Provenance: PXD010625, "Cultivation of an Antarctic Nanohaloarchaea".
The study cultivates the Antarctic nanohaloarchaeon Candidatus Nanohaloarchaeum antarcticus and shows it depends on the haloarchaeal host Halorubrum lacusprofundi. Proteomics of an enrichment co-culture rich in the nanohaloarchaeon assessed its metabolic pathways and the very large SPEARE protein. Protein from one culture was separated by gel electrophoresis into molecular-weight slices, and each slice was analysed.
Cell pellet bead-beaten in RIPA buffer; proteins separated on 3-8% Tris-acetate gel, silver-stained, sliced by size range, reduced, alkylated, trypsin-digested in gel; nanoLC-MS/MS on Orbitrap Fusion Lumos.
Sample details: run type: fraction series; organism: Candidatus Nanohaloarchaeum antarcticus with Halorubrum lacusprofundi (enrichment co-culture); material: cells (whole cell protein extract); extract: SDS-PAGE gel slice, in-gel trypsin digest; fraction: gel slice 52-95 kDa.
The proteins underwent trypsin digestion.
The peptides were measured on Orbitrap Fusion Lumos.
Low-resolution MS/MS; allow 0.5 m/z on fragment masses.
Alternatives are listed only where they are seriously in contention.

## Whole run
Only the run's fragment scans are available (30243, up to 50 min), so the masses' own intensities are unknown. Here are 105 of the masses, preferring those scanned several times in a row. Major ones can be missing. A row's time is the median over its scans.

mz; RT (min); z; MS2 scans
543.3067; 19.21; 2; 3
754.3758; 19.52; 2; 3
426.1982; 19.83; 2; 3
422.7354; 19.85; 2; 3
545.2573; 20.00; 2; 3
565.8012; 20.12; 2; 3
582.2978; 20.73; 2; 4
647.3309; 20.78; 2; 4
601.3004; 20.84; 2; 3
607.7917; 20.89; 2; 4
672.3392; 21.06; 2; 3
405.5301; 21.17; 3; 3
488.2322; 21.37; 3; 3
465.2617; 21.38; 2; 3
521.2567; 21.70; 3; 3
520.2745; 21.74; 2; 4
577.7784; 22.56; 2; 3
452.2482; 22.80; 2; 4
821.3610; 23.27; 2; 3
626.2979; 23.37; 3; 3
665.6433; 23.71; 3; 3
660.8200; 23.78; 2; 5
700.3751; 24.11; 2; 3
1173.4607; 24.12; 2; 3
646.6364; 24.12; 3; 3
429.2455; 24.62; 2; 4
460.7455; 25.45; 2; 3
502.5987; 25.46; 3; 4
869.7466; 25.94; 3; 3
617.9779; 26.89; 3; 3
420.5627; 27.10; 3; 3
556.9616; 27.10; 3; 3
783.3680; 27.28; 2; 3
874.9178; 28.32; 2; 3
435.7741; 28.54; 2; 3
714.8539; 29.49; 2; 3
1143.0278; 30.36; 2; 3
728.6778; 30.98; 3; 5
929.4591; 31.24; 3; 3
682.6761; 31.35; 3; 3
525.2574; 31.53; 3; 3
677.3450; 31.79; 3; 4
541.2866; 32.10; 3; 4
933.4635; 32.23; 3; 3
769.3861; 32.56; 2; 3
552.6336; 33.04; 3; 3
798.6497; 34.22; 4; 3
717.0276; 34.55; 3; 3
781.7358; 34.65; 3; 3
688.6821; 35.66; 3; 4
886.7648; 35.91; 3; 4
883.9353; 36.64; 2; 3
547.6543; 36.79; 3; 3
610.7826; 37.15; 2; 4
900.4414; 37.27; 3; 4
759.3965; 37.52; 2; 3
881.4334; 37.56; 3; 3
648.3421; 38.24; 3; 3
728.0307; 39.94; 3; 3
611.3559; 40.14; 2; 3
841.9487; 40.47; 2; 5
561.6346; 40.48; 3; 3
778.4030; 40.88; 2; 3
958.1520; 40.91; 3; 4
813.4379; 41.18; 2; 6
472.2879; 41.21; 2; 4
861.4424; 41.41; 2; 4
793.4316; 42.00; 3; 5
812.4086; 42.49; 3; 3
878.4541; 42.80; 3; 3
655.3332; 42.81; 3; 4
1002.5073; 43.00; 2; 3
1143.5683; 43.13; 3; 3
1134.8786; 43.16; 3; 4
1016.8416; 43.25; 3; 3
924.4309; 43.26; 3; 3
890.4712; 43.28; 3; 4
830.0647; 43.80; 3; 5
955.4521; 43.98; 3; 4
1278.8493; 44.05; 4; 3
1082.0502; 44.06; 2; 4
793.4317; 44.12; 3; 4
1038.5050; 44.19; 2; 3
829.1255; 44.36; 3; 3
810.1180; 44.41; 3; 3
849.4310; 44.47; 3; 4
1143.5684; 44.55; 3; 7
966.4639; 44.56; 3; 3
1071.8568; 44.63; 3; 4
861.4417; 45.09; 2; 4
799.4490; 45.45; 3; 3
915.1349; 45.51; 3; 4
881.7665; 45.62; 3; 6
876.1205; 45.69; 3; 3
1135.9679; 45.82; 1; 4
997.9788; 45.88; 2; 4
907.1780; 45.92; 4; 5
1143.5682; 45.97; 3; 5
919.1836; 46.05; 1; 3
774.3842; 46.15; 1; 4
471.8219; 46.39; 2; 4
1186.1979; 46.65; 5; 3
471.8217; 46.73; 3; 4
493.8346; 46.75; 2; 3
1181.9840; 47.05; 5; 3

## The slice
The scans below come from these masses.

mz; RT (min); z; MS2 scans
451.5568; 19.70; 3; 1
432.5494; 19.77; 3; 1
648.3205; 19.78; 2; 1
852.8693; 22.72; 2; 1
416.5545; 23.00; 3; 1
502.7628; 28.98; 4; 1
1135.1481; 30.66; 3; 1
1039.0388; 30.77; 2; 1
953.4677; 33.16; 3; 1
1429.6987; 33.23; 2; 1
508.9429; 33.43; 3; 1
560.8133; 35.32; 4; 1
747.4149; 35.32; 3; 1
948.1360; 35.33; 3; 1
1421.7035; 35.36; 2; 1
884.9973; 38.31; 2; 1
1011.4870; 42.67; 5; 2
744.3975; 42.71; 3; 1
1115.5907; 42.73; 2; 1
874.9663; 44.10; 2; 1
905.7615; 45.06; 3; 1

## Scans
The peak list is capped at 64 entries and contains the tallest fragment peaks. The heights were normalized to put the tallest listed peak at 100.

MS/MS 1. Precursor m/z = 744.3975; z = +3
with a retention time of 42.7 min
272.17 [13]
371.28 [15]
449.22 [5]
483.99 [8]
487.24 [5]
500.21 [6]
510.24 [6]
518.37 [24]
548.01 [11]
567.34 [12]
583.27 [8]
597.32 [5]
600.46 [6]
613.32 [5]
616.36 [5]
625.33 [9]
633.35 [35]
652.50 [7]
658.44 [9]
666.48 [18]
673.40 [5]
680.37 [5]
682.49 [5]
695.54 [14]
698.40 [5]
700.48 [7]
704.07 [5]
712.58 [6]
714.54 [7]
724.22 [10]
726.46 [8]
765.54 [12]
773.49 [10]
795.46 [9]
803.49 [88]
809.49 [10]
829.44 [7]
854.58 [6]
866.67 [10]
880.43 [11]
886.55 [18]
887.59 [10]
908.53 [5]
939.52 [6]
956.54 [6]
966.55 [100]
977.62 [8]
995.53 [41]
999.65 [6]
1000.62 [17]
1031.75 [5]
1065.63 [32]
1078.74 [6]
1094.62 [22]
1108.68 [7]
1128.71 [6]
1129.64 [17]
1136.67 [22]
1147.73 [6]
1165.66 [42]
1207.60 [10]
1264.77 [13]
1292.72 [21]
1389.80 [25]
Matches:
#1 LGAEPVVVDDVAVYGLDFVPR isolated at M+1: 99%
Fragment ions:
272.17 [13] (y2)
371.28 [15] (y3 or b4)
449.22 [5] (none)
483.99 [8] (y8++)
487.24 [5] (none)
500.21 [6] (none)
510.24 [6] (none)
518.37 [24] (y4)
548.01 [11] (b11++)
567.34 [12] (b6)
583.27 [8] (b12++)
597.32 [5] (none)
600.46 [6] (none)
613.32 [5] (none)
616.36 [5] (y5-NH3)
625.33 [9] (none)
633.35 [35] (y5)
652.50 [7] (none)
658.44 [9] (none)
666.48 [18] (b7)
673.40 [5] (none)
680.37 [5] (none)
682.49 [5] (none)
695.54 [14] (none)
698.40 [5] (none)
700.48 [7] (none)
704.07 [5] (none)
712.58 [6] (none)
714.54 [7] (b14++)
724.22 [10] (none)
726.46 [8] (none)
765.54 [12] (b8)
773.49 [10] (none)
795.46 [9] (none)
803.49 [88] (y7)
809.49 [10] (none)
829.44 [7] (none)
854.58 [6] (none)
866.67 [10] (none)
880.43 [11] (b9)
886.55 [18] (none)
887.59 [10] (none)
908.53 [5] (none)
939.52 [6] (none)
956.54 [6] (none)
966.55 [100] (y8)
977.62 [8] (b10-H2O)
995.53 [41] (none)
999.65 [6] (none)
1000.62 [17] (none)
1031.75 [5] (none)
1065.63 [32] (y9)
1078.74 [6] (none)
1094.62 [22] (b11)
1108.68 [7] (none)
1128.71 [6] (none)
1129.64 [17] (none)
1136.67 [22] (y10)
1147.73 [6] (b12-H2O)
1165.66 [42] (b12)
1207.60 [10] (none)
1264.77 [13] (b13)
1292.72 [21] (none)
1389.80 [25] (none)

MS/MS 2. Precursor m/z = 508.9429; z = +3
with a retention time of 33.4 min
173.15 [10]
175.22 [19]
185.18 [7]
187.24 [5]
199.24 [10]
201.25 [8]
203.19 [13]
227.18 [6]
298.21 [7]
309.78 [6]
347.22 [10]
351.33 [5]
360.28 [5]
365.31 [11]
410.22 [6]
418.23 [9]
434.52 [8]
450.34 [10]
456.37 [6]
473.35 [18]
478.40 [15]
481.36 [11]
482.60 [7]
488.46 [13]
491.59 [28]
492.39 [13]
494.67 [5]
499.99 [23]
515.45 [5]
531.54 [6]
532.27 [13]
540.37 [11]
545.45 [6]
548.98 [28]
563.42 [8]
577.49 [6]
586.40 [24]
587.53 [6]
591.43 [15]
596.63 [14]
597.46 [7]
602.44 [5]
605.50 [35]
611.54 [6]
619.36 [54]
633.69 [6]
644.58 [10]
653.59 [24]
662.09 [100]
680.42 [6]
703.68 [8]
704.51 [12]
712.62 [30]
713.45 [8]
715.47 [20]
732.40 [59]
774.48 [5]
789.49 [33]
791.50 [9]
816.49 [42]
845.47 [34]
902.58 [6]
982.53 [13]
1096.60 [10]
Matches:
#1 TTLLNHLLSNAGDR: 99%
Fragment ions:
173.15 [10] (none)
175.22 [19] (y1)
185.18 [7] (b2-H2O)
187.24 [5] (none)
199.24 [10] (none)
201.25 [8] (none)
203.19 [13] (b2)
227.18 [6] (none)
298.21 [7] (b3-H2O)
309.78 [6] (none)
347.22 [10] (y3)
351.33 [5] (none)
360.28 [5] (none)
365.31 [11] (none)
410.22 [6] (none)
418.23 [9] (y4)
434.52 [8] (none)
450.34 [10] (none)
456.37 [6] (none)
473.35 [18] (none)
478.40 [15] (none)
481.36 [11] (none)
482.60 [7] (none)
488.46 [13] (b9-H2O++)
491.59 [28] (y9++)
492.39 [13] (none)
494.67 [5] (none)
499.99 [23] (none)
515.45 [5] (none)
531.54 [6] (none)
532.27 [13] (y5)
540.37 [11] (none)
545.45 [6] (b10-H2O++)
548.98 [28] (y10++)
563.42 [8] (none)
577.49 [6] (none)
586.40 [24] (none)
587.53 [6] (none)
591.43 [15] (none)
596.63 [14] (none)
597.46 [7] (none)
602.44 [5] (none)
605.50 [35] (y11++)
611.54 [6] (none)
619.36 [54] (y6)
633.69 [6] (none)
644.58 [10] (none)
653.59 [24] (none)
662.09 [100] (y12++)
680.42 [6] (b6)
703.68 [8] (none)
704.51 [12] (none)
712.62 [30] (y13++)
713.45 [8] (none)
715.47 [20] (none)
732.40 [59] (y7)
774.48 [5] (none)
789.49 [33] (none)
791.50 [9] (none)
816.49 [42] (none)
845.47 [34] (y8)
902.58 [6] (none)
982.53 [13] (y9)
1096.60 [10] (y10)

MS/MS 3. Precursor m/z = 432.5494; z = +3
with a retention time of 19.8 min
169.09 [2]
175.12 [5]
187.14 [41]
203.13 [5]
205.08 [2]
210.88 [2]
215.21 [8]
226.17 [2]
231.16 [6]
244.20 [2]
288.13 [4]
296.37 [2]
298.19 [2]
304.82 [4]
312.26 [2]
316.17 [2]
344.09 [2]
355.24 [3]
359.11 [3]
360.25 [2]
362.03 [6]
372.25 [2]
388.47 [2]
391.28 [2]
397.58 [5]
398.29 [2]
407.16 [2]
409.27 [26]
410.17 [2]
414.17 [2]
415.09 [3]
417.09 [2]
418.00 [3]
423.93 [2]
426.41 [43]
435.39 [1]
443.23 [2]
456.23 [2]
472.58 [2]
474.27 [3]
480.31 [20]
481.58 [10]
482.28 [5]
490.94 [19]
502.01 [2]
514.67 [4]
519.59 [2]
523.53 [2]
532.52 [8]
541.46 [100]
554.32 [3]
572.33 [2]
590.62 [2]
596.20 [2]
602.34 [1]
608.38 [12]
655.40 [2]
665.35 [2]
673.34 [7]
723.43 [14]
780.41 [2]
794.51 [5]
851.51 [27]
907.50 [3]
Matches:
#1 DVTEGADKAPHR: 99%
Fragment ions:
169.09 [2] (none)
175.12 [5] (y1)
187.14 [41] (a2)
203.13 [5] (none)
205.08 [2] (none)
210.88 [2] (none)
215.21 [8] (b2)
226.17 [2] (none)
231.16 [6] (none)
244.20 [2] (none)
288.13 [4] (a3)
296.37 [2] (none)
298.19 [2] (b3-H2O)
304.82 [4] (y5++)
312.26 [2] (y2)
316.17 [2] (none)
344.09 [2] (none)
355.24 [3] (none)
359.11 [3] (none)
360.25 [2] (none)
362.03 [6] (none)
372.25 [2] (none)
388.47 [2] (none)
391.28 [2] (none)
397.58 [5] (none)
398.29 [2] (none)
407.16 [2] (none)
409.27 [26] (y3)
410.17 [2] (y3 iso1)
414.17 [2] (none)
415.09 [3] (none)
417.09 [2] (none)
418.00 [3] (none)
423.93 [2] (none)
426.41 [43] (y8++)
435.39 [1] (none)
443.23 [2] (none)
456.23 [2] (none)
472.58 [2] (none)
474.27 [3] (a5)
480.31 [20] (y4)
481.58 [10] (none)
482.28 [5] (none)
490.94 [19] (y9++)
502.01 [2] (none)
514.67 [4] (none)
519.59 [2] (none)
523.53 [2] (none)
532.52 [8] (none)
541.46 [100] (y10++)
554.32 [3] (none)
572.33 [2] (none)
590.62 [2] (none)
596.20 [2] (none)
602.34 [1] (none)
608.38 [12] (y5)
655.40 [2] (none)
665.35 [2] (none)
673.34 [7] (none)
723.43 [14] (y6)
780.41 [2] (none)
794.51 [5] (y7)
851.51 [27] (y8)
907.50 [3] (none)

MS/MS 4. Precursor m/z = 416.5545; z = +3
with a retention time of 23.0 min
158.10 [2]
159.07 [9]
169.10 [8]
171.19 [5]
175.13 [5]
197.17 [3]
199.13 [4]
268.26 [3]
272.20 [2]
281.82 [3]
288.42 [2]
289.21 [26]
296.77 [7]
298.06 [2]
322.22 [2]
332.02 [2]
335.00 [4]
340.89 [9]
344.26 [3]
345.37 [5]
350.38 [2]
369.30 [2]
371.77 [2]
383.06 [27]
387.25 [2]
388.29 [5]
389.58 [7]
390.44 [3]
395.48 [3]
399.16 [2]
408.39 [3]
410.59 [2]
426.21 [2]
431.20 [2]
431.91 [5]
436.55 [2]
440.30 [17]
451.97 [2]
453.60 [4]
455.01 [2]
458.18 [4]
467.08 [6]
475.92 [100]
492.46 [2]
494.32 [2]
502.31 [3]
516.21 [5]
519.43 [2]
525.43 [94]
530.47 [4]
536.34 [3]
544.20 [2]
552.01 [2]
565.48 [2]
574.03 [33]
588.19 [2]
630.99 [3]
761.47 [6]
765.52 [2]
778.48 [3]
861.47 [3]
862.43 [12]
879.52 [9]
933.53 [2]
Matches:
#1 TPVATGENRFR: 99%
Fragment ions:
158.10 [2] (none)
159.07 [9] (none)
169.10 [8] (none)
171.19 [5] (a2)
175.13 [5] (y1)
197.17 [3] (none)
199.13 [4] (b2)
268.26 [3] (none)
272.20 [2] (none)
281.82 [3] (none)
288.42 [2] (none)
289.21 [26] (none)
296.77 [7] (none)
298.06 [2] (b3)
322.22 [2] (y2)
332.02 [2] (none)
335.00 [4] (none)
340.89 [9] (none)
344.26 [3] (none)
345.37 [5] (none)
350.38 [2] (none)
369.30 [2] (b4)
371.77 [2] (none)
383.06 [27] (y10+++)
387.25 [2] (none)
388.29 [5] (none)
389.58 [7] (none)
390.44 [3] (none)
395.48 [3] (none)
399.16 [2] (none)
408.39 [3] (none)
410.59 [2] (none)
426.21 [2] (none)
431.20 [2] (none)
431.91 [5] (none)
436.55 [2] (none)
440.30 [17] (y7++)
451.97 [2] (none)
453.60 [4] (none)
455.01 [2] (none)
458.18 [4] (none)
467.08 [6] (none)
475.92 [100] (y8++)
492.46 [2] (none)
494.32 [2] (none)
502.31 [3] (none)
516.21 [5] (none)
519.43 [2] (none)
525.43 [94] (y9++)
530.47 [4] (none)
536.34 [3] (none)
544.20 [2] (none)
552.01 [2] (none)
565.48 [2] (none)
574.03 [33] (y10++)
588.19 [2] (none)
630.99 [3] (none)
761.47 [6] (none)
765.52 [2] (none)
778.48 [3] (y6)
861.47 [3] (none)
862.43 [12] (y7-NH3)
879.52 [9] (y7)
933.53 [2] (none)

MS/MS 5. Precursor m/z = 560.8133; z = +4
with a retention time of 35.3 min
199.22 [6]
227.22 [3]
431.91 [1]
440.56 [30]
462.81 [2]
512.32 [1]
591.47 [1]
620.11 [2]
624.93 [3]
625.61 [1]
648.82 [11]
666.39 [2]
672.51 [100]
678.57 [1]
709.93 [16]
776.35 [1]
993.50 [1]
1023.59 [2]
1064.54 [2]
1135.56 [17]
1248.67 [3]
Matches:
#1 IIAATNRFDMLDPAILRPGR: 90%
Fragment ions:
199.22 [6] (a2)
227.22 [3] (b2)
431.91 [1] (none)
440.56 [30] (y8++)
462.81 [2] (none)
512.32 [1] (none)
591.47 [1] (none)
620.11 [2] (y11++)
624.93 [3] (y16+++)
625.61 [1] (none)
648.82 [11] (y17+++)
666.39 [2] (none)
672.51 [100] (b12-H2O++ or y18+++)
678.57 [1] (none)
709.93 [16] (y19+++)
776.35 [1] (none)
993.50 [1] (none)
1023.59 [2] (none)
1064.54 [2] (none)
1135.56 [17] (none)
1248.67 [3] (none)

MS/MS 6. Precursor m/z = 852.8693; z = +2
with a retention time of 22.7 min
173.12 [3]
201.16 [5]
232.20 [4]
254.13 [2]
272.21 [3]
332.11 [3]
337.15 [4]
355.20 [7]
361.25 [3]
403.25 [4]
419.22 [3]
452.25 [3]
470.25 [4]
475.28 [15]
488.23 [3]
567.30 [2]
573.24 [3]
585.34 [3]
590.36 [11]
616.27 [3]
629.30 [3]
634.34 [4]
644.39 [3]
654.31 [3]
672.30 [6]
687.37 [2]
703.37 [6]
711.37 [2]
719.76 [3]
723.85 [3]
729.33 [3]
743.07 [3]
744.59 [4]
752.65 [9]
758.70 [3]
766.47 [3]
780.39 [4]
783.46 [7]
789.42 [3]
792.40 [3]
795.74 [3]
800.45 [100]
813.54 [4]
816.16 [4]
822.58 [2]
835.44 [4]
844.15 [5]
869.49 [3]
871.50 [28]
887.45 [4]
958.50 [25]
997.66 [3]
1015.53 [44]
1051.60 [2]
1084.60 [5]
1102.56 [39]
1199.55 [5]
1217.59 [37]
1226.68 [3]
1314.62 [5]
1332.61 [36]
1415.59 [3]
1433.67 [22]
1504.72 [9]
Matches:
#1 EAATDDSGSAPIDNEGR: 99%
Fragment ions:
173.12 [3] (a2)
201.16 [5] (b2)
232.20 [4] (y2)
254.13 [2] (b3-H2O)
272.21 [3] (b3)
332.11 [3] (none)
337.15 [4] (none)
355.20 [7] (b4-H2O)
361.25 [3] (y3)
403.25 [4] (none)
419.22 [3] (none)
452.25 [3] (none)
470.25 [4] (b5-H2O)
475.28 [15] (y4)
488.23 [3] (b5)
567.30 [2] (none)
573.24 [3] (y5-NH3)
585.34 [3] (b6-H2O)
590.36 [11] (y5)
616.27 [3] (none)
629.30 [3] (none)
634.34 [4] (none)
644.39 [3] (none)
654.31 [3] (none)
672.30 [6] (b7-H2O)
687.37 [2] (none)
703.37 [6] (y6)
711.37 [2] (none)
719.76 [3] (none)
723.85 [3] (none)
729.33 [3] (b8-H2O)
743.07 [3] (none)
744.59 [4] (none)
752.65 [9] (y15++)
758.70 [3] (none)
766.47 [3] (none)
780.39 [4] (none)
783.46 [7] (y7-NH3)
789.42 [3] (none)
792.40 [3] (none)
795.74 [3] (none)
800.45 [100] (y7)
813.54 [4] (none)
816.16 [4] (none)
822.58 [2] (none)
835.44 [4] (none)
844.15 [5] (none)
869.49 [3] (none)
871.50 [28] (y8)
887.45 [4] (b10-H2O)
958.50 [25] (y9)
997.66 [3] (none)
1015.53 [44] (y10)
1051.60 [2] (none)
1084.60 [5] (y11-H2O)
1102.56 [39] (y11)
1199.55 [5] (y12-H2O)
1217.59 [37] (y12)
1226.68 [3] (none)
1314.62 [5] (y13-H2O)
1332.61 [36] (y13)
1415.59 [3] (y14-H2O)
1433.67 [22] (y14)
1504.72 [9] (y15)

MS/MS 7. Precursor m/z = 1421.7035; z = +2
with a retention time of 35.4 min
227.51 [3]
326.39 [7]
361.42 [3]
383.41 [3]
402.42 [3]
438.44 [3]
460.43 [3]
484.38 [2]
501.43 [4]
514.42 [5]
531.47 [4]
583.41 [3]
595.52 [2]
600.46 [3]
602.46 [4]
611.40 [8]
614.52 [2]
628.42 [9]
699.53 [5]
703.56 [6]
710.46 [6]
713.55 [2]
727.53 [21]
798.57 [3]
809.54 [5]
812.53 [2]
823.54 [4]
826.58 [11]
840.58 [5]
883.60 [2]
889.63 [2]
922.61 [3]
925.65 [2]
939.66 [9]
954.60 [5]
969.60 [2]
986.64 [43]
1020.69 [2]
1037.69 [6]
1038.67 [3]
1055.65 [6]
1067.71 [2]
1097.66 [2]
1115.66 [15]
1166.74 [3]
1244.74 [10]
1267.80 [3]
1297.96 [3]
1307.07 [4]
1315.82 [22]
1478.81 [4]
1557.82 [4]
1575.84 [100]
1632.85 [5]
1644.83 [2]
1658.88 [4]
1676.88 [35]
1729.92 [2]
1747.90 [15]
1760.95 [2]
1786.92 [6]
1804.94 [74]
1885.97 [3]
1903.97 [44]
Matches:
#1 LVPEVGMNVVGATPYAEEPGETAAVEGR: 99%
Fragment ions:
227.51 [3] (none)
326.39 [7] (none)
361.42 [3] (y3)
383.41 [3] (none)
402.42 [3] (none)
438.44 [3] (none)
460.43 [3] (y4)
484.38 [2] (none)
501.43 [4] (none)
514.42 [5] (y5-NH3)
531.47 [4] (y5)
583.41 [3] (none)
595.52 [2] (b6)
600.46 [3] (none)
602.46 [4] (y6)
611.40 [8] (none)
614.52 [2] (none)
628.42 [9] (none)
699.53 [5] (none)
703.56 [6] (y7)
710.46 [6] (none)
713.55 [2] (none)
727.53 [21] (none)
798.57 [3] (none)
809.54 [5] (none)
812.53 [2] (a8)
823.54 [4] (b8-NH3)
826.58 [11] (none)
840.58 [5] (b8)
883.60 [2] (none)
889.63 [2] (y9)
922.61 [3] (b9-NH3)
925.65 [2] (none)
939.66 [9] (b9)
954.60 [5] (none)
969.60 [2] (y10-NH3)
986.64 [43] (y10)
1020.69 [2] (b10-H2O)
1037.69 [6] (none)
1038.67 [3] (b10)
1055.65 [6] (none)
1067.71 [2] (a11)
1097.66 [2] (y11-H2O)
1115.66 [15] (y11)
1166.74 [3] (b12)
1244.74 [10] (y12)
1267.80 [3] (b13)
1297.96 [3] (none)
1307.07 [4] (none)
1315.82 [22] (y13)
1478.81 [4] (y14)
1557.82 [4] (y15-H2O)
1575.84 [100] (y15)
1632.85 [5] (none)
1644.83 [2] (none)
1658.88 [4] (y16-H2O)
1676.88 [35] (y16)
1729.92 [2] (y17-H2O)
1747.90 [15] (y17)
1760.95 [2] (none)
1786.92 [6] (y18-H2O)
1804.94 [74] (y18)
1885.97 [3] (y19-H2O)
1903.97 [44] (y19)

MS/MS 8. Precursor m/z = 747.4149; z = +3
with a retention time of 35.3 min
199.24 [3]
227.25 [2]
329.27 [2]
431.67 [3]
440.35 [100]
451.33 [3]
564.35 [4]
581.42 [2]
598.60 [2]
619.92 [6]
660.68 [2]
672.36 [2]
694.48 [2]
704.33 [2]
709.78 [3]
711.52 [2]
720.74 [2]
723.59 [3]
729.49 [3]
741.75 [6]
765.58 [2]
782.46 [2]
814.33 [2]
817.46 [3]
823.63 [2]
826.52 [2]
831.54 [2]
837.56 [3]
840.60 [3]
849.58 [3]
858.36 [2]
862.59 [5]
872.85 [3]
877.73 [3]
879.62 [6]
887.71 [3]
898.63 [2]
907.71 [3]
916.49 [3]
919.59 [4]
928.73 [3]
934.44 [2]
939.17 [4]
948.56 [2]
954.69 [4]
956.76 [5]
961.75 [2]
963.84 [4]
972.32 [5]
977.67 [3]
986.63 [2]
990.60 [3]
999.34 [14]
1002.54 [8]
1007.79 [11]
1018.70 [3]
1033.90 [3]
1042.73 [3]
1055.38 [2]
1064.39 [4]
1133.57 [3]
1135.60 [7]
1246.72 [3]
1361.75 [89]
The same neutral mass as scan 5, in a different charge state and at about the same time. Recurring here: that scan's b2, y8++ and y11++.
Matches:
#1 IIAATNRFDMLDPAILRPGR: 99%
Fragment ions:
199.24 [3] (a2)
227.25 [2] (b2)
329.27 [2] (y3)
431.67 [3] (none)
440.35 [100] (y8++)
451.33 [3] (none)
564.35 [4] (none)
581.42 [2] (y5-NH3)
598.60 [2] (y5)
619.92 [6] (y11++)
660.68 [2] (none)
672.36 [2] (none)
694.48 [2] (y6-NH3)
704.33 [2] (none)
709.78 [3] (none)
711.52 [2] (y6)
720.74 [2] (none)
723.59 [3] (none)
729.49 [3] (none)
741.75 [6] (none)
765.58 [2] (none)
782.46 [2] (y7)
814.33 [2] (none)
817.46 [3] (none)
823.63 [2] (none)
826.52 [2] (none)
831.54 [2] (none)
837.56 [3] (none)
840.60 [3] (none)
849.58 [3] (none)
858.36 [2] (none)
862.59 [5] (y8-NH3)
872.85 [3] (none)
877.73 [3] (none)
879.62 [6] (y8)
887.71 [3] (b8)
898.63 [2] (none)
907.71 [3] (none)
916.49 [3] (none)
919.59 [4] (none)
928.73 [3] (none)
934.44 [2] (none)
939.17 [4] (none)
948.56 [2] (none)
954.69 [4] (none)
956.76 [5] (b17++)
961.75 [2] (none)
963.84 [4] (none)
972.32 [5] (none)
977.67 [3] (none)
986.63 [2] (none)
990.60 [3] (none)
999.34 [14] (y18-NH3++)
1002.54 [8] (b9)
1007.79 [11] (y18++)
1018.70 [3] (none)
1033.90 [3] (none)
1042.73 [3] (none)
1055.38 [2] (none)
1064.39 [4] (none)
1133.57 [3] (b10)
1135.60 [7] (none)
1246.72 [3] (b11)
1361.75 [89] (b12)

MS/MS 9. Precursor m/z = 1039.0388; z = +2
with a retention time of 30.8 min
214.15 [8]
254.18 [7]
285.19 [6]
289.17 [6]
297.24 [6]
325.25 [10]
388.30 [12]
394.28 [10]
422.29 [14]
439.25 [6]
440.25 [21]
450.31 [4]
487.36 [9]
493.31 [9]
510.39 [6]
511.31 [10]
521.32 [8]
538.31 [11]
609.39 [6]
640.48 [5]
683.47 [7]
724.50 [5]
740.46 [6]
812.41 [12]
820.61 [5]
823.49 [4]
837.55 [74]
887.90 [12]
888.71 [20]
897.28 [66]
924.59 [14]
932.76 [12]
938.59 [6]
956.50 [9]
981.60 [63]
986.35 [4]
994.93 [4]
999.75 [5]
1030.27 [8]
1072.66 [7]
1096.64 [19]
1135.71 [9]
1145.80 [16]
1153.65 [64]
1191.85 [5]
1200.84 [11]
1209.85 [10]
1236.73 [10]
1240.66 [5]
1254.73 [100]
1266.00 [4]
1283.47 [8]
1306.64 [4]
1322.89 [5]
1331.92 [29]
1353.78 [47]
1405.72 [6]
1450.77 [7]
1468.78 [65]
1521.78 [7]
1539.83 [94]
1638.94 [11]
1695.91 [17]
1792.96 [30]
Matches:
#1 VNAPGVADVTGDGSPGPVVVNR: 99%
Fragment ions:
214.15 [8] (b2)
254.18 [7] (none)
285.19 [6] (b3)
289.17 [6] (y2)
297.24 [6] (none)
325.25 [10] (none)
388.30 [12] (y3)
394.28 [10] (none)
422.29 [14] (b5-NH3)
439.25 [6] (b5)
440.25 [21] (none)
450.31 [4] (none)
487.36 [9] (y4)
493.31 [9] (none)
510.39 [6] (a6)
511.31 [10] (none)
521.32 [8] (b6-NH3)
538.31 [11] (b6)
609.39 [6] (b7)
640.48 [5] (none)
683.47 [7] (y6)
724.50 [5] (b8)
740.46 [6] (y7)
812.41 [12] (none)
820.61 [5] (y8-NH3)
823.49 [4] (b9)
837.55 [74] (y8)
887.90 [12] (none)
888.71 [20] (none)
897.28 [66] (y19++)
924.59 [14] (y9 or b10)
932.76 [12] (y20++)
938.59 [6] (none)
956.50 [9] (none)
981.60 [63] (y10 or b11)
986.35 [4] (none)
994.93 [4] (none)
999.75 [5] (none)
1030.27 [8] (precursor-H2O++)
1072.66 [7] (none)
1096.64 [19] (y11)
1135.71 [9] (y12-H2O or b13-H2O)
1145.80 [16] (none)
1153.65 [64] (y12)
1191.85 [5] (none)
1200.84 [11] (none)
1209.85 [10] (none)
1236.73 [10] (y13-H2O)
1240.66 [5] (b14)
1254.73 [100] (y13)
1266.00 [4] (none)
1283.47 [8] (none)
1306.64 [4] (none)
1322.89 [5] (none)
1331.92 [29] (none)
1353.78 [47] (y14)
1405.72 [6] (none)
1450.77 [7] (y15-H2O)
1468.78 [65] (y15)
1521.78 [7] (y16-H2O)
1539.83 [94] (y16)
1638.94 [11] (y17)
1695.91 [17] (y18)
1792.96 [30] (y19)

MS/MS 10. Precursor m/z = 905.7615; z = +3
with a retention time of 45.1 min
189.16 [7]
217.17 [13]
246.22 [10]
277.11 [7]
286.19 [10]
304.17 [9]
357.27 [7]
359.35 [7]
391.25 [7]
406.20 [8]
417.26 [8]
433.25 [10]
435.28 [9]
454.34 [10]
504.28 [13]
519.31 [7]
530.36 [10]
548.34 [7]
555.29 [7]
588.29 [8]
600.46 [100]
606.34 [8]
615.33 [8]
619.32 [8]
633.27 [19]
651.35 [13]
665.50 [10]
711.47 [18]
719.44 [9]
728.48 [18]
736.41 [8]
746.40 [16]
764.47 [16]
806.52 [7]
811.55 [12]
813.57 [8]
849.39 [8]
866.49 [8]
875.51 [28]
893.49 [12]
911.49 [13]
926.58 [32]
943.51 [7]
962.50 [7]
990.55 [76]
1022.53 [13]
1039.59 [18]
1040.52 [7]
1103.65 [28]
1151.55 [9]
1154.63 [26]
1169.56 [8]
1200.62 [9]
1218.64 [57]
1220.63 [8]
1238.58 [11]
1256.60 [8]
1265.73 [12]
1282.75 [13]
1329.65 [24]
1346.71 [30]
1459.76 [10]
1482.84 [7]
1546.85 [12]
Matches:
#1 SESFAELFEESLQDIDM(+15.99)QPGSIVK: 99%
Fragment ions:
189.16 [7] (a2)
217.17 [13] (b2)
246.22 [10] (y2)
277.11 [7] (none)
286.19 [10] (b3-H2O)
304.17 [9] (b3)
357.27 [7] (none)
359.35 [7] (y3)
391.25 [7] (none)
406.20 [8] (none)
417.26 [8] (none)
433.25 [10] (b4-H2O)
435.28 [9] (none)
454.34 [10] (none)
504.28 [13] (b5-H2O)
519.31 [7] (none)
530.36 [10] (none)
548.34 [7] (none)
555.29 [7] (none)
588.29 [8] (none)
600.46 [100] (y6)
606.34 [8] (none)
615.33 [8] (none)
619.32 [8] (none)
633.27 [19] (b6-H2O)
651.35 [13] (b6)
665.50 [10] (none)
711.47 [18] (y7-NH3)
719.44 [9] (none)
728.48 [18] (y7)
736.41 [8] (a7)
746.40 [16] (b7-H2O)
764.47 [16] (b7)
806.52 [7] (none)
811.55 [12] (none)
813.57 [8] (none)
849.39 [8] (none)
866.49 [8] (none)
875.51 [28] (y8)
893.49 [12] (b8-H2O)
911.49 [13] (b8)
926.58 [32] (none)
943.51 [7] (none)
962.50 [7] (none)
990.55 [76] (y9)
1022.53 [13] (b9-H2O)
1039.59 [18] (none)
1040.52 [7] (none)
1103.65 [28] (y10)
1151.55 [9] (b10-H2O)
1154.63 [26] (none)
1169.56 [8] (b10)
1200.62 [9] (y11-H2O)
1218.64 [57] (y11)
1220.63 [8] (none)
1238.58 [11] (b11-H2O)
1256.60 [8] (b11)
1265.73 [12] (none)
1282.75 [13] (none)
1329.65 [24] (none)
1346.71 [30] (y12)
1459.76 [10] (y13)
1482.84 [7] (none)
1546.85 [12] (y14)

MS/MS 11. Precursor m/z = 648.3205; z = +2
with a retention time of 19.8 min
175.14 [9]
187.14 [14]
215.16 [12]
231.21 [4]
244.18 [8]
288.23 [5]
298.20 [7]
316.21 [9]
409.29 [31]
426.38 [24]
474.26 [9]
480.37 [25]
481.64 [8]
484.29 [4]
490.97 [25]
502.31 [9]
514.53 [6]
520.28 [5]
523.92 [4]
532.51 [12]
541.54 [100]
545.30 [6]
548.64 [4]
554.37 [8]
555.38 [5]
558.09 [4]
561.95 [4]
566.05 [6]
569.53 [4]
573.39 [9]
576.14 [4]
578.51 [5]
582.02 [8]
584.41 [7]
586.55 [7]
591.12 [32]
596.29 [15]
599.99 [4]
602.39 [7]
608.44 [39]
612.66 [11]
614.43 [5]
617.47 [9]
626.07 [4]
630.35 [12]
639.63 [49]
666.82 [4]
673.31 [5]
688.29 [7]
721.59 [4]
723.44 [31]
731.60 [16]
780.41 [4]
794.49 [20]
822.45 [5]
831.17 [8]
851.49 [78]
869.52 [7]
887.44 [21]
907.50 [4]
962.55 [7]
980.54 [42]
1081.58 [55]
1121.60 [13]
Same neutral mass as scan 3, in a different charge state and at about the same time. The peaks in common include that scan's y4, y5, y6, y7, y8, y8++, y9++ and y10++.
Matches:
#1 DVTEGADKAPHR: 99%
Fragment ions:
175.14 [9] (y1)
187.14 [14] (a2)
215.16 [12] (b2)
231.21 [4] (none)
244.18 [8] (none)
288.23 [5] (a3)
298.20 [7] (b3-H2O)
316.21 [9] (b3)
409.29 [31] (y3)
426.38 [24] (y8++)
474.26 [9] (a5)
480.37 [25] (y4)
481.64 [8] (none)
484.29 [4] (b5-H2O)
490.97 [25] (y9++)
502.31 [9] (b5)
514.53 [6] (none)
520.28 [5] (none)
523.92 [4] (none)
532.51 [12] (y10-H2O++)
541.54 [100] (y10++)
545.30 [6] (a6)
548.64 [4] (none)
554.37 [8] (none)
555.38 [5] (none)
558.09 [4] (none)
561.95 [4] (none)
566.05 [6] (none)
569.53 [4] (none)
573.39 [9] (b6)
576.14 [4] (none)
578.51 [5] (none)
582.02 [8] (none)
584.41 [7] (none)
586.55 [7] (none)
591.12 [32] (y11++)
596.29 [15] (none)
599.99 [4] (none)
602.39 [7] (none)
608.44 [39] (y5)
612.66 [11] (none)
614.43 [5] (none)
617.47 [9] (none)
626.07 [4] (none)
630.35 [12] (none)
639.63 [49] (precursor-H2O++)
666.82 [4] (none)
673.31 [5] (none)
688.29 [7] (b7)
721.59 [4] (none)
723.44 [31] (y6)
731.60 [16] (none)
780.41 [4] (none)
794.49 [20] (y7)
822.45 [5] (none)
831.17 [8] (none)
851.49 [78] (y8)
869.52 [7] (b9-H2O)
887.44 [21] (b9)
907.50 [4] (none)
962.55 [7] (y9-H2O)
980.54 [42] (y9)
1081.58 [55] (y10)
1121.60 [13] (b11)

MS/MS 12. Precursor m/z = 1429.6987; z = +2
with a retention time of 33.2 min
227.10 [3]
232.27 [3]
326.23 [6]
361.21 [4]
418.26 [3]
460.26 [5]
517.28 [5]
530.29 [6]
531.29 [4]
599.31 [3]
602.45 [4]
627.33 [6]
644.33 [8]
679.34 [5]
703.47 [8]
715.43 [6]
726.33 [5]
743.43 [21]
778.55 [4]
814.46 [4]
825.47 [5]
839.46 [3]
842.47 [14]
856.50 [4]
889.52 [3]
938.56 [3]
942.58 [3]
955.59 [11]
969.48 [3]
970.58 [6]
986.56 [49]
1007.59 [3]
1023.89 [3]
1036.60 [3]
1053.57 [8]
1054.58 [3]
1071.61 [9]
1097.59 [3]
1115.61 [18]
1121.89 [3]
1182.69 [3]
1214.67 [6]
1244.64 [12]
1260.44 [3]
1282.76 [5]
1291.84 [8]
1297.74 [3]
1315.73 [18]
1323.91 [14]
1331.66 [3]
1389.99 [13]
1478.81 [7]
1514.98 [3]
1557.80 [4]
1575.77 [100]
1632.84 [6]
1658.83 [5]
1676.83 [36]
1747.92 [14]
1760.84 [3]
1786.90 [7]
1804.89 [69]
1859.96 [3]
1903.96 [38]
Compared with scan 7, this peptide measures about 15.99 Da heavier. Recurring here: that scan's y12, y13, y14, y15, y16, y17, y18 and y19. Shifted by that mass: that scan's b8 to 856.50, b9 to 955.59, b10 to 1054.58, b12 to 1182.69.
Matches:
#1 LVPEVGM(+15.99)NVVGATPYAEEPGETAAVEGR: 99%
Fragment ions:
227.10 [3] (none)
232.27 [3] (y2)
326.23 [6] (none)
361.21 [4] (y3)
418.26 [3] (none)
460.26 [5] (y4)
517.28 [5] (none)
530.29 [6] (none)
531.29 [4] (none)
599.31 [3] (none)
602.45 [4] (y6)
627.33 [6] (none)
644.33 [8] (none)
679.34 [5] (none)
703.47 [8] (y7)
715.43 [6] (none)
726.33 [5] (none)
743.43 [21] (none)
778.55 [4] (none)
814.46 [4] (y8-H2O)
825.47 [5] (none)
839.46 [3] (b8-NH3)
842.47 [14] (none)
856.50 [4] (b8)
889.52 [3] (y9)
938.56 [3] (b9-NH3)
942.58 [3] (none)
955.59 [11] (b9)
969.48 [3] (y10-NH3)
970.58 [6] (none)
986.56 [49] (y10)
1007.59 [3] (none)
1023.89 [3] (none)
1036.60 [3] (b10-H2O)
1053.57 [8] (none)
1054.58 [3] (b10)
1071.61 [9] (none)
1097.59 [3] (y11-H2O)
1115.61 [18] (y11)
1121.89 [3] (none)
1182.69 [3] (b12)
1214.67 [6] (none)
1244.64 [12] (y12)
1260.44 [3] (none)
1282.76 [5] (none)
1291.84 [8] (none)
1297.74 [3] (y13-H2O)
1315.73 [18] (y13)
1323.91 [14] (y26++)
1331.66 [3] (none)
1389.99 [13] (none)
1478.81 [7] (y14)
1514.98 [3] (none)
1557.80 [4] (y15-H2O)
1575.77 [100] (y15)
1632.84 [6] (none)
1658.83 [5] (y16-H2O)
1676.83 [36] (y16)
1747.92 [14] (y17)
1760.84 [3] (none)
1786.90 [7] (y18-H2O)
1804.89 [69] (y18)
1859.96 [3] (none)
1903.96 [38] (y19)

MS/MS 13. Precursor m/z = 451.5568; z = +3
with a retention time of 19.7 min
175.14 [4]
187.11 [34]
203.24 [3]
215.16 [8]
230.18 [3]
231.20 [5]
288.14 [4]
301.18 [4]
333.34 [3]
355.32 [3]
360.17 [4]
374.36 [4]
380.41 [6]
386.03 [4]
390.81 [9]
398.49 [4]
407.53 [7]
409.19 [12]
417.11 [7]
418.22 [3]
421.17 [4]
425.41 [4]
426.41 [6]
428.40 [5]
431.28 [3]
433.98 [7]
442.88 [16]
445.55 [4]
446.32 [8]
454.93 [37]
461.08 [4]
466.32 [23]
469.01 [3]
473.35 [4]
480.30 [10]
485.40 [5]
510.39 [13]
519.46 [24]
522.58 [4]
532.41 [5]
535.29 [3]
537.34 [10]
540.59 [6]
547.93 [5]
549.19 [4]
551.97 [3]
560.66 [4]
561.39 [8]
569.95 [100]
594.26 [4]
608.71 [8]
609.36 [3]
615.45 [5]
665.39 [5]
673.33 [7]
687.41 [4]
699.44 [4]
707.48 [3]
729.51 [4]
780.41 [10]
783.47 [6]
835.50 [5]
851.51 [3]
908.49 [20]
Relative to scan 11, this peptide measures about 57.02 Da heavier. Shared peaks include scan 11's b2 and y1. Moved by the same mass: that scan's y3 to 466.32, y4 to 537.34, y5 to 665.39, y6 to 780.41, y7 to 851.51.
Matches:
#1 DVTEGADKAPH(+57.02)R: 55%
#2 DVTEGADK(+57.02)APHR: 15%
Fragment ions (best match):
175.14 [4] (y1)
187.11 [34] (a2)
203.24 [3] (none)
215.16 [8] (b2)
230.18 [3] (none)
231.20 [5] (none)
288.14 [4] (none)
301.18 [4] (none)
333.34 [3] (none)
355.32 [3] (none)
360.17 [4] (none)
374.36 [4] (none)
380.41 [6] (none)
386.03 [4] (none)
390.81 [9] (y6++)
398.49 [4] (none)
407.53 [7] (none)
409.19 [12] (none)
417.11 [7] (none)
418.22 [3] (none)
421.17 [4] (none)
425.41 [4] (none)
426.41 [6] (y7++)
428.40 [5] (none)
431.28 [3] (none)
433.98 [7] (none)
442.88 [16] (none)
445.55 [4] (none)
446.32 [8] (none)
454.93 [37] (y8++)
461.08 [4] (none)
466.32 [23] (y3)
469.01 [3] (none)
473.35 [4] (none)
480.30 [10] (none)
485.40 [5] (none)
510.39 [13] (y9-H2O++)
519.46 [24] (y9++)
522.58 [4] (none)
532.41 [5] (none)
535.29 [3] (none)
537.34 [10] (y4)
540.59 [6] (none)
547.93 [5] (none)
549.19 [4] (none)
551.97 [3] (none)
560.66 [4] (none)
561.39 [8] (none)
569.95 [100] (y10++)
594.26 [4] (none)
608.71 [8] (none)
609.36 [3] (none)
615.45 [5] (none)
665.39 [5] (y5)
673.33 [7] (none)
687.41 [4] (none)
699.44 [4] (none)
707.48 [3] (none)
729.51 [4] (none)
780.41 [10] (y6)
783.47 [6] (none)
835.50 [5] (none)
851.51 [3] (y7)
908.49 [20] (y8)

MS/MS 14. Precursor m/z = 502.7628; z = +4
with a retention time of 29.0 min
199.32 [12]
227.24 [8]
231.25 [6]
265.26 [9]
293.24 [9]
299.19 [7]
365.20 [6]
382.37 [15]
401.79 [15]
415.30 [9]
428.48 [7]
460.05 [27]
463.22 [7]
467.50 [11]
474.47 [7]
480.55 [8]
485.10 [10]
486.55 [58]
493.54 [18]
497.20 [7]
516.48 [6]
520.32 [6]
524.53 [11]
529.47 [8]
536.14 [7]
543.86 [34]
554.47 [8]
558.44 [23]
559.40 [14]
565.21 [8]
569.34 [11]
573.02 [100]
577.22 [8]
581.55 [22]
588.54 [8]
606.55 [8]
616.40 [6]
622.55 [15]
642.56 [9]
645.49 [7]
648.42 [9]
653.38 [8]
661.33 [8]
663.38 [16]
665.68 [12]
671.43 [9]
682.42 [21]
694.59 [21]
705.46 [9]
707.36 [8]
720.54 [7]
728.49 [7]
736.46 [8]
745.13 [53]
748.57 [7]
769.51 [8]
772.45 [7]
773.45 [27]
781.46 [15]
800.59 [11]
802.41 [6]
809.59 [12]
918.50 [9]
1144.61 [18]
Matches:
#1 LLYETGSVPEHVIEQHR isolated at M+1: 99%
Fragment ions:
199.32 [12] (a2)
227.24 [8] (b2)
231.25 [6] (none)
265.26 [9] (none)
293.24 [9] (none)
299.19 [7] (none)
365.20 [6] (none)
382.37 [15] (none)
401.79 [15] (none)
415.30 [9] (none)
428.48 [7] (none)
460.05 [27] (y7++)
463.22 [7] (none)
467.50 [11] (none)
474.47 [7] (none)
480.55 [8] (none)
485.10 [10] (none)
486.55 [58] (none)
493.54 [18] (none)
497.20 [7] (y13+++)
516.48 [6] (none)
520.32 [6] (none)
524.53 [11] (y8++)
529.47 [8] (none)
536.14 [7] (none)
543.86 [34] (none)
554.47 [8] (none)
558.44 [23] (none)
559.40 [14] (none)
565.21 [8] (none)
569.34 [11] (y4)
573.02 [100] (y9++)
577.22 [8] (none)
581.55 [22] (none)
588.54 [8] (none)
606.55 [8] (none)
616.40 [6] (none)
622.55 [15] (y10++)
642.56 [9] (none)
645.49 [7] (none)
648.42 [9] (none)
653.38 [8] (none)
661.33 [8] (none)
663.38 [16] (b12++)
665.68 [12] (none)
671.43 [9] (none)
682.42 [21] (y5)
694.59 [21] (y12++)
705.46 [9] (none)
707.36 [8] (none)
720.54 [7] (none)
728.49 [7] (none)
736.46 [8] (none)
745.13 [53] (y13++)
748.57 [7] (none)
769.51 [8] (none)
772.45 [7] (none)
773.45 [27] (none)
781.46 [15] (y6)
800.59 [11] (y14-H2O++)
802.41 [6] (none)
809.59 [12] (y14++)
918.50 [9] (y7)
1144.61 [18] (y9)

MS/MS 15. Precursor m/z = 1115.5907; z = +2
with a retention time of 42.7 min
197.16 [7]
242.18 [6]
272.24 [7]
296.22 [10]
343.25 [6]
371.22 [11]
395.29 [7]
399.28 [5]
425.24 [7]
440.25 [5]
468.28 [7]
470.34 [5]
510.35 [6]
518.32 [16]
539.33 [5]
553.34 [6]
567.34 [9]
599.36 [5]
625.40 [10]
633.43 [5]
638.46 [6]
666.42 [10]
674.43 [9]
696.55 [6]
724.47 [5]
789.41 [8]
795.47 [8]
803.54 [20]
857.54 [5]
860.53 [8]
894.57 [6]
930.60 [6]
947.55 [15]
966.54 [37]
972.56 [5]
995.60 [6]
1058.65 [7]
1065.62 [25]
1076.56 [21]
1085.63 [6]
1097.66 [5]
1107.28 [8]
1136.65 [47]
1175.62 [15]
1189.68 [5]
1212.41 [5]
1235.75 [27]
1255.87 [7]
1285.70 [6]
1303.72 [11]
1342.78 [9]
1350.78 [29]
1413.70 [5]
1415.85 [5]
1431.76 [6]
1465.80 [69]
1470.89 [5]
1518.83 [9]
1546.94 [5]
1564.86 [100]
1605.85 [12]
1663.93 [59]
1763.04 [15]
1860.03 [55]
Matches:
#1 LGAEPVVVDDVAVYGLDFVPR: 99%
Fragment ions:
197.16 [7] (none)
242.18 [6] (b3)
272.24 [7] (y2)
296.22 [10] (none)
343.25 [6] (a4)
371.22 [11] (b4 or y3)
395.29 [7] (none)
399.28 [5] (none)
425.24 [7] (none)
440.25 [5] (a5)
468.28 [7] (b5)
470.34 [5] (none)
510.35 [6] (none)
518.32 [16] (y4)
539.33 [5] (a6)
553.34 [6] (none)
567.34 [9] (b6)
599.36 [5] (none)
625.40 [10] (none)
633.43 [5] (y5)
638.46 [6] (a7)
666.42 [10] (b7)
674.43 [9] (none)
696.55 [6] (none)
724.47 [5] (y13-H2O++)
789.41 [8] (none)
795.47 [8] (none)
803.54 [20] (y7)
857.54 [5] (none)
860.53 [8] (none)
894.57 [6] (none)
930.60 [6] (y17++)
947.55 [15] (none)
966.54 [37] (y8)
972.56 [5] (none)
995.60 [6] (b10)
1058.65 [7] (none)
1065.62 [25] (y9)
1076.56 [21] (b11-H2O)
1085.63 [6] (none)
1097.66 [5] (none)
1107.28 [8] (none)
1136.65 [47] (y10)
1175.62 [15] (none)
1189.68 [5] (none)
1212.41 [5] (none)
1235.75 [27] (y11)
1255.87 [7] (none)
1285.70 [6] (none)
1303.72 [11] (none)
1342.78 [9] (none)
1350.78 [29] (y12)
1413.70 [5] (none)
1415.85 [5] (none)
1431.76 [6] (none)
1465.80 [69] (y13)
1470.89 [5] (none)
1518.83 [9] (none)
1546.94 [5] (y14-H2O)
1564.86 [100] (y14)
1605.85 [12] (none)
1663.93 [59] (y15)
1763.04 [15] (y16)
1860.03 [55] (y17)

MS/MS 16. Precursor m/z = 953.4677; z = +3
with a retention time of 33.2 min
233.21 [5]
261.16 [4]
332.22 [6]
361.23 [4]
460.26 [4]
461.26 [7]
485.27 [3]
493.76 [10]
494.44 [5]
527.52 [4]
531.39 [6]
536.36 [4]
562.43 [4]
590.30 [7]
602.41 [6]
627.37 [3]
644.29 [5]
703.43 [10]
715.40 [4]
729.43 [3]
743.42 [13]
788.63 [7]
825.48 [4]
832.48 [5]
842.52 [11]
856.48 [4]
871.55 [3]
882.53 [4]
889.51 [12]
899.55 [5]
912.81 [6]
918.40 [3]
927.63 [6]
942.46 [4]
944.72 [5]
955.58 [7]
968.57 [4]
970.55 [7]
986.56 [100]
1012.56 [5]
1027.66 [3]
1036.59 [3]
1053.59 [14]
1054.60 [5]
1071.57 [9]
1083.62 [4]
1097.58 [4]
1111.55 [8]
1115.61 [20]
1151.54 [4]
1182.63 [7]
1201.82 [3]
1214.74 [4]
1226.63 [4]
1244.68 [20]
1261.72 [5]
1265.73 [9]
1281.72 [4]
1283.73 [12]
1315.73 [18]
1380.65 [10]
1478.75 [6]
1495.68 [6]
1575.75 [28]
Same neutral mass as scan 12, in a different charge state and at about the same time. Recurring here: that scan's y7, y9, y10, y11, y12, y13, y14 and y15.
Matches:
#1 LVPEVGM(+15.99)NVVGATPYAEEPGETAAVEGR: 99%
Fragment ions:
233.21 [5] (none)
261.16 [4] (none)
332.22 [6] (none)
361.23 [4] (y3)
460.26 [4] (y4)
461.26 [7] (none)
485.27 [3] (none)
493.76 [10] (y10++)
494.44 [5] (none)
527.52 [4] (none)
531.39 [6] (y5)
536.36 [4] (none)
562.43 [4] (none)
590.30 [7] (none)
602.41 [6] (y6)
627.37 [3] (none)
644.29 [5] (none)
703.43 [10] (y7)
715.40 [4] (none)
729.43 [3] (none)
743.42 [13] (none)
788.63 [7] (y15++)
825.48 [4] (none)
832.48 [5] (y8)
842.52 [11] (none)
856.48 [4] (b8)
871.55 [3] (y9-H2O)
882.53 [4] (none)
889.51 [12] (y9)
899.55 [5] (none)
912.81 [6] (none)
918.40 [3] (none)
927.63 [6] (none)
942.46 [4] (none)
944.72 [5] (none)
955.58 [7] (b9)
968.57 [4] (y10-H2O)
970.55 [7] (none)
986.56 [100] (y10)
1012.56 [5] (none)
1027.66 [3] (none)
1036.59 [3] (b10-H2O)
1053.59 [14] (none)
1054.60 [5] (none)
1071.57 [9] (none)
1083.62 [4] (a11)
1097.58 [4] (y11-H2O)
1111.55 [8] (b11)
1115.61 [20] (y11)
1151.54 [4] (none)
1182.63 [7] (b12)
1201.82 [3] (none)
1214.74 [4] (none)
1226.63 [4] (y12-H2O)
1244.68 [20] (y12)
1261.72 [5] (none)
1265.73 [9] (b13-H2O)
1281.72 [4] (none)
1283.73 [12] (b13)
1315.73 [18] (y13)
1380.65 [10] (b14)
1478.75 [6] (y14)
1495.68 [6] (none)
1575.75 [28] (y15)

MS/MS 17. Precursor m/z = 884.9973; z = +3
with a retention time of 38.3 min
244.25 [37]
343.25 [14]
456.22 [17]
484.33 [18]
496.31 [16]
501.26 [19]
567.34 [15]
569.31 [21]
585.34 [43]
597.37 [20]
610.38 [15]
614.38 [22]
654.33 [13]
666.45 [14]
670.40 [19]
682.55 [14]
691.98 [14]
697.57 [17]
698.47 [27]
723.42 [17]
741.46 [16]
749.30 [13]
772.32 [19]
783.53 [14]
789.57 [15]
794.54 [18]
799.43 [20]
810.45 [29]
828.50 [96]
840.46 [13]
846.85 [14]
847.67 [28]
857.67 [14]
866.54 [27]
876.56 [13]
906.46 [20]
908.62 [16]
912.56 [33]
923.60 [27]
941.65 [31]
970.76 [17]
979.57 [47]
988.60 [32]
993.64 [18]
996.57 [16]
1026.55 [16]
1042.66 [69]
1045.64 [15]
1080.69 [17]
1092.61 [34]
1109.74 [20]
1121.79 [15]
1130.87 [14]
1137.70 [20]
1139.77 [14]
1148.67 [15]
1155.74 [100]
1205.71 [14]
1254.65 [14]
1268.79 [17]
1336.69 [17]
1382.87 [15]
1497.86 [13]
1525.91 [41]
Matches: no reliable match

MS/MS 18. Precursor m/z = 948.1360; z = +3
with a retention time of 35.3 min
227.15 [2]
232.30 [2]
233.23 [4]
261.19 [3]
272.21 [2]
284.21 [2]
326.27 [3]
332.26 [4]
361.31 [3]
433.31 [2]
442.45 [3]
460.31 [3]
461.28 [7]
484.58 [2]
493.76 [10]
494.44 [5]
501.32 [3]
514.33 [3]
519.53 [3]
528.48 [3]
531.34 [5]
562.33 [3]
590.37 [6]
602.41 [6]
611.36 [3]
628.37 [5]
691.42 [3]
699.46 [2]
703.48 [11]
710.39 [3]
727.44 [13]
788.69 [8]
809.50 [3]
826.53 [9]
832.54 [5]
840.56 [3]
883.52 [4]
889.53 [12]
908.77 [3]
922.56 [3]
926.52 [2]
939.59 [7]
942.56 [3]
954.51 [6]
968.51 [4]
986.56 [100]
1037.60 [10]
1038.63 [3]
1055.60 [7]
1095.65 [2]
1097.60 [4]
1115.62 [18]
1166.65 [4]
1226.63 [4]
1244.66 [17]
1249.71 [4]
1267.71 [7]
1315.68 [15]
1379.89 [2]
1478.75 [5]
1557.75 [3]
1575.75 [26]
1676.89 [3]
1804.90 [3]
The same neutral mass as scan 7, at another charge and at about the same time. Shared peaks include that scan's y10, y11, y12, y13, y14, y15, y16 and y18.
Matches:
#1 LVPEVGMNVVGATPYAEEPGETAAVEGR: 99%
Fragment ions:
227.15 [2] (none)
232.30 [2] (y2)
233.23 [4] (none)
261.19 [3] (none)
272.21 [2] (none)
284.21 [2] (none)
326.27 [3] (none)
332.26 [4] (none)
361.31 [3] (y3)
433.31 [2] (none)
442.45 [3] (none)
460.31 [3] (y4)
461.28 [7] (none)
484.58 [2] (none)
493.76 [10] (y10++)
494.44 [5] (none)
501.32 [3] (none)
514.33 [3] (y5-NH3)
519.53 [3] (none)
528.48 [3] (none)
531.34 [5] (y5)
562.33 [3] (none)
590.37 [6] (none)
602.41 [6] (y6)
611.36 [3] (none)
628.37 [5] (none)
691.42 [3] (none)
699.46 [2] (none)
703.48 [11] (y7)
710.39 [3] (none)
727.44 [13] (none)
788.69 [8] (y15++)
809.50 [3] (none)
826.53 [9] (none)
832.54 [5] (y8)
840.56 [3] (b8)
883.52 [4] (none)
889.53 [12] (y9)
908.77 [3] (none)
922.56 [3] (b9-NH3)
926.52 [2] (none)
939.59 [7] (b9)
942.56 [3] (none)
954.51 [6] (none)
968.51 [4] (none)
986.56 [100] (y10)
1037.60 [10] (none)
1038.63 [3] (none)
1055.60 [7] (none)
1095.65 [2] (b11)
1097.60 [4] (y11-H2O)
1115.62 [18] (y11)
1166.65 [4] (b12)
1226.63 [4] (y12-H2O)
1244.66 [17] (y12)
1249.71 [4] (b13-H2O)
1267.71 [7] (b13)
1315.68 [15] (y13)
1379.89 [2] (none)
1478.75 [5] (y14)
1557.75 [3] (y15-H2O)
1575.75 [26] (y15)
1676.89 [3] (y16)
1804.90 [3] (y18)

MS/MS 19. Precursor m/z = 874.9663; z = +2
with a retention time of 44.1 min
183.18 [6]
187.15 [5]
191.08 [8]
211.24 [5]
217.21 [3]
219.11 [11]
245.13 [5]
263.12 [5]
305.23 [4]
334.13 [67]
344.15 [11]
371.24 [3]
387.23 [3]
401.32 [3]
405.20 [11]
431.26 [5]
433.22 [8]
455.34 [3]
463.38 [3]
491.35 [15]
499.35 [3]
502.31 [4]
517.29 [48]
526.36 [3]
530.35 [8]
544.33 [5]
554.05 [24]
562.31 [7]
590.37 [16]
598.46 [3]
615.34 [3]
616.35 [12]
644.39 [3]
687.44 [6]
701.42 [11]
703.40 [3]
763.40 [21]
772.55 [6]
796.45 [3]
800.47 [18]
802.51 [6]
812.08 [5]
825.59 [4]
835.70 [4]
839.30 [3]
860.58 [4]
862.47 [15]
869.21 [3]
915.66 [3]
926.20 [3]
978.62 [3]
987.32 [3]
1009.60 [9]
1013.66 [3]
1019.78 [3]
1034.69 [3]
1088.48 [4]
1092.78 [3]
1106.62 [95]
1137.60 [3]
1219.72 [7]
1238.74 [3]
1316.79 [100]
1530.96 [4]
Matches:
#1 AFDVPIPFVFVPDGTK: 99%
Fragment ions:
183.18 [6] (none)
187.15 [5] (none)
191.08 [8] (a2)
211.24 [5] (none)
217.21 [3] (none)
219.11 [11] (b2)
245.13 [5] (none)
263.12 [5] (none)
305.23 [4] (y3)
334.13 [67] (b3)
344.15 [11] (none)
371.24 [3] (none)
387.23 [3] (none)
401.32 [3] (none)
405.20 [11] (a4)
431.26 [5] (none)
433.22 [8] (b4)
455.34 [3] (none)
463.38 [3] (none)
491.35 [15] (none)
499.35 [3] (y5-H2O)
502.31 [4] (a5)
517.29 [48] (y5)
526.36 [3] (none)
530.35 [8] (b5)
544.33 [5] (none)
554.05 [24] (y10++)
562.31 [7] (none)
590.37 [16] (none)
598.46 [3] (none)
615.34 [3] (a6)
616.35 [12] (y6)
644.39 [3] (none)
687.44 [6] (none)
701.42 [11] (none)
703.40 [3] (none)
763.40 [21] (y7)
772.55 [6] (none)
796.45 [3] (none)
800.47 [18] (none)
802.51 [6] (none)
812.08 [5] (none)
825.59 [4] (none)
835.70 [4] (none)
839.30 [3] (none)
860.58 [4] (none)
862.47 [15] (y8)
869.21 [3] (none)
915.66 [3] (none)
926.20 [3] (none)
978.62 [3] (none)
987.32 [3] (none)
1009.60 [9] (y9)
1013.66 [3] (none)
1019.78 [3] (none)
1034.69 [3] (none)
1088.48 [4] (none)
1092.78 [3] (none)
1106.62 [95] (y10)
1137.60 [3] (none)
1219.72 [7] (y11)
1238.74 [3] (none)
1316.79 [100] (y12)
1530.96 [4] (y14)

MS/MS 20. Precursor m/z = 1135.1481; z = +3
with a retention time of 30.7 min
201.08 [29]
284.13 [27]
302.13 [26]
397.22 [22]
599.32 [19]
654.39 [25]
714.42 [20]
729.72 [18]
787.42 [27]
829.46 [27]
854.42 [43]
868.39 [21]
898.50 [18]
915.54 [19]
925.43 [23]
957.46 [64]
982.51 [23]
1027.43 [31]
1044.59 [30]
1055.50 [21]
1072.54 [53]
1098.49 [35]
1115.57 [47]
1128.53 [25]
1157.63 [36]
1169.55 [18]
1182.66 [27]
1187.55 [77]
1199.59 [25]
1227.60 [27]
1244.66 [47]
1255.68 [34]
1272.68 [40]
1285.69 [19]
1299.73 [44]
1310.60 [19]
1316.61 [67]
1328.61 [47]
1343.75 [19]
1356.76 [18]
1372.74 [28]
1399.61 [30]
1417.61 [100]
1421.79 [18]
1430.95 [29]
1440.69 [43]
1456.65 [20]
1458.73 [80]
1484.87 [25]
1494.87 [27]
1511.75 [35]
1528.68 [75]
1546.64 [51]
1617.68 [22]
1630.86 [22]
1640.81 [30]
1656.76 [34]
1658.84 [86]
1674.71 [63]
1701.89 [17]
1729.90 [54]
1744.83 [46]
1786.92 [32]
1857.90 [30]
Matches:
#1 EATIENFPRVDADAEAGAETEDDGADDHATAEA: 99%
Fragment ions:
201.08 [29] (b2)
284.13 [27] (b3-H2O)
302.13 [26] (b3)
397.22 [22] (b4-H2O)
599.32 [19] (y6)
654.39 [25] (none)
714.42 [20] (y7)
729.72 [18] (none)
787.42 [27] (b7-H2O)
829.46 [27] (y8)
854.42 [43] (none)
868.39 [21] (none)
898.50 [18] (none)
915.54 [19] (none)
925.43 [23] (none)
957.46 [64] (y10)
982.51 [23] (none)
1027.43 [31] (none)
1044.59 [30] (b20++)
1055.50 [21] (y11-NH3)
1072.54 [53] (y11)
1098.49 [35] (none)
1115.57 [47] (none)
1128.53 [25] (none)
1157.63 [36] (b10)
1169.55 [18] (y12-H2O)
1182.66 [27] (none)
1187.55 [77] (y12)
1199.59 [25] (none)
1227.60 [27] (none)
1244.66 [47] (none)
1255.68 [34] (b11-NH3)
1272.68 [40] (b11)
1285.69 [19] (none)
1299.73 [44] (none)
1310.60 [19] (none)
1316.61 [67] (y13)
1328.61 [47] (none)
1343.75 [19] (b12)
1356.76 [18] (none)
1372.74 [28] (none)
1399.61 [30] (y14-H2O)
1417.61 [100] (y14)
1421.79 [18] (y28-H2O++)
1430.95 [29] (y28++)
1440.69 [43] (none)
1456.65 [20] (none)
1458.73 [80] (b13)
1484.87 [25] (none)
1494.87 [27] (none)
1511.75 [35] (b14-H2O)
1528.68 [75] (y15-H2O)
1546.64 [51] (y15)
1617.68 [22] (y16)
1630.86 [22] (a15)
1640.81 [30] (b15-H2O)
1656.76 [34] (none)
1658.84 [86] (b15)
1674.71 [63] (y17)
1701.89 [17] (a16)
1729.90 [54] (b16)
1744.83 [46] (none)
1786.92 [32] (b17)
1857.90 [30] (b18)

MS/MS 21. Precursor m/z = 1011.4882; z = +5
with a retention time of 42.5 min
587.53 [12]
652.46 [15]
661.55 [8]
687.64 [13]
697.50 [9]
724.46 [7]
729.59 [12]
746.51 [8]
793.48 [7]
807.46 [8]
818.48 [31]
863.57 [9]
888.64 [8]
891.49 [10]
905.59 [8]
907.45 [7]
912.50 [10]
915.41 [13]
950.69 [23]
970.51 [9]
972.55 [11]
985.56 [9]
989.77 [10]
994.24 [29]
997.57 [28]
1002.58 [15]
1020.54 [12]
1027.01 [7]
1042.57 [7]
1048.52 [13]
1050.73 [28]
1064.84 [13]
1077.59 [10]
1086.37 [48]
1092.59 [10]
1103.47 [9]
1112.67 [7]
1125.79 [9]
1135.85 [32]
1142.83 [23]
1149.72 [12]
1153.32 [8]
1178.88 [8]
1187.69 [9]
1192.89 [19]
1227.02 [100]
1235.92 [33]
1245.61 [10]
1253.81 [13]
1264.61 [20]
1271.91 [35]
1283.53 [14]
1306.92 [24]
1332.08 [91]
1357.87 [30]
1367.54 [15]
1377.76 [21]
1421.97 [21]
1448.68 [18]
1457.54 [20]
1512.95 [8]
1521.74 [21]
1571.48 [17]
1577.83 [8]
Matches: not identified

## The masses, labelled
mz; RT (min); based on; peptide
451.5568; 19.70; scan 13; DVTEGADKAPH(+57.02)R (uncertain)
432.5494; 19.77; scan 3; DVTEGADKAPHR
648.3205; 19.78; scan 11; DVTEGADKAPHR
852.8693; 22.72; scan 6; EAATDDSGSAPIDNEGR
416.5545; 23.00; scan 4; TPVATGENRFR
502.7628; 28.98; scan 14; LLYETGSVPEHVIEQHR isolated at M+1
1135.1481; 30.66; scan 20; EATIENFPRVDADAEAGAETEDDGADDHATAEA
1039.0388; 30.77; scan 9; VNAPGVADVTGDGSPGPVVVNR
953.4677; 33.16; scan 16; LVPEVGM(+15.99)NVVGATPYAEEPGETAAVEGR
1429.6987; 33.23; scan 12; LVPEVGM(+15.99)NVVGATPYAEEPGETAAVEGR
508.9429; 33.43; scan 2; TTLLNHLLSNAGDR
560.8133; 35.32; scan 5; IIAATNRFDMLDPAILRPGR
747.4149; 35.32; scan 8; IIAATNRFDMLDPAILRPGR
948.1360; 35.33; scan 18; LVPEVGMNVVGATPYAEEPGETAAVEGR
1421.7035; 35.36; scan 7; LVPEVGMNVVGATPYAEEPGETAAVEGR
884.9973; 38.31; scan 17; unlabelled
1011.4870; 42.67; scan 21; unlabelled
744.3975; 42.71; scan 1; LGAEPVVVDDVAVYGLDFVPR isolated at M+1
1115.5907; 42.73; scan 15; LGAEPVVVDDVAVYGLDFVPR
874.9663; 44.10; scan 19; AFDVPIPFVFVPDGTK
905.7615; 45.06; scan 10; SESFAELFEESLQDIDM(+15.99)QPGSIVK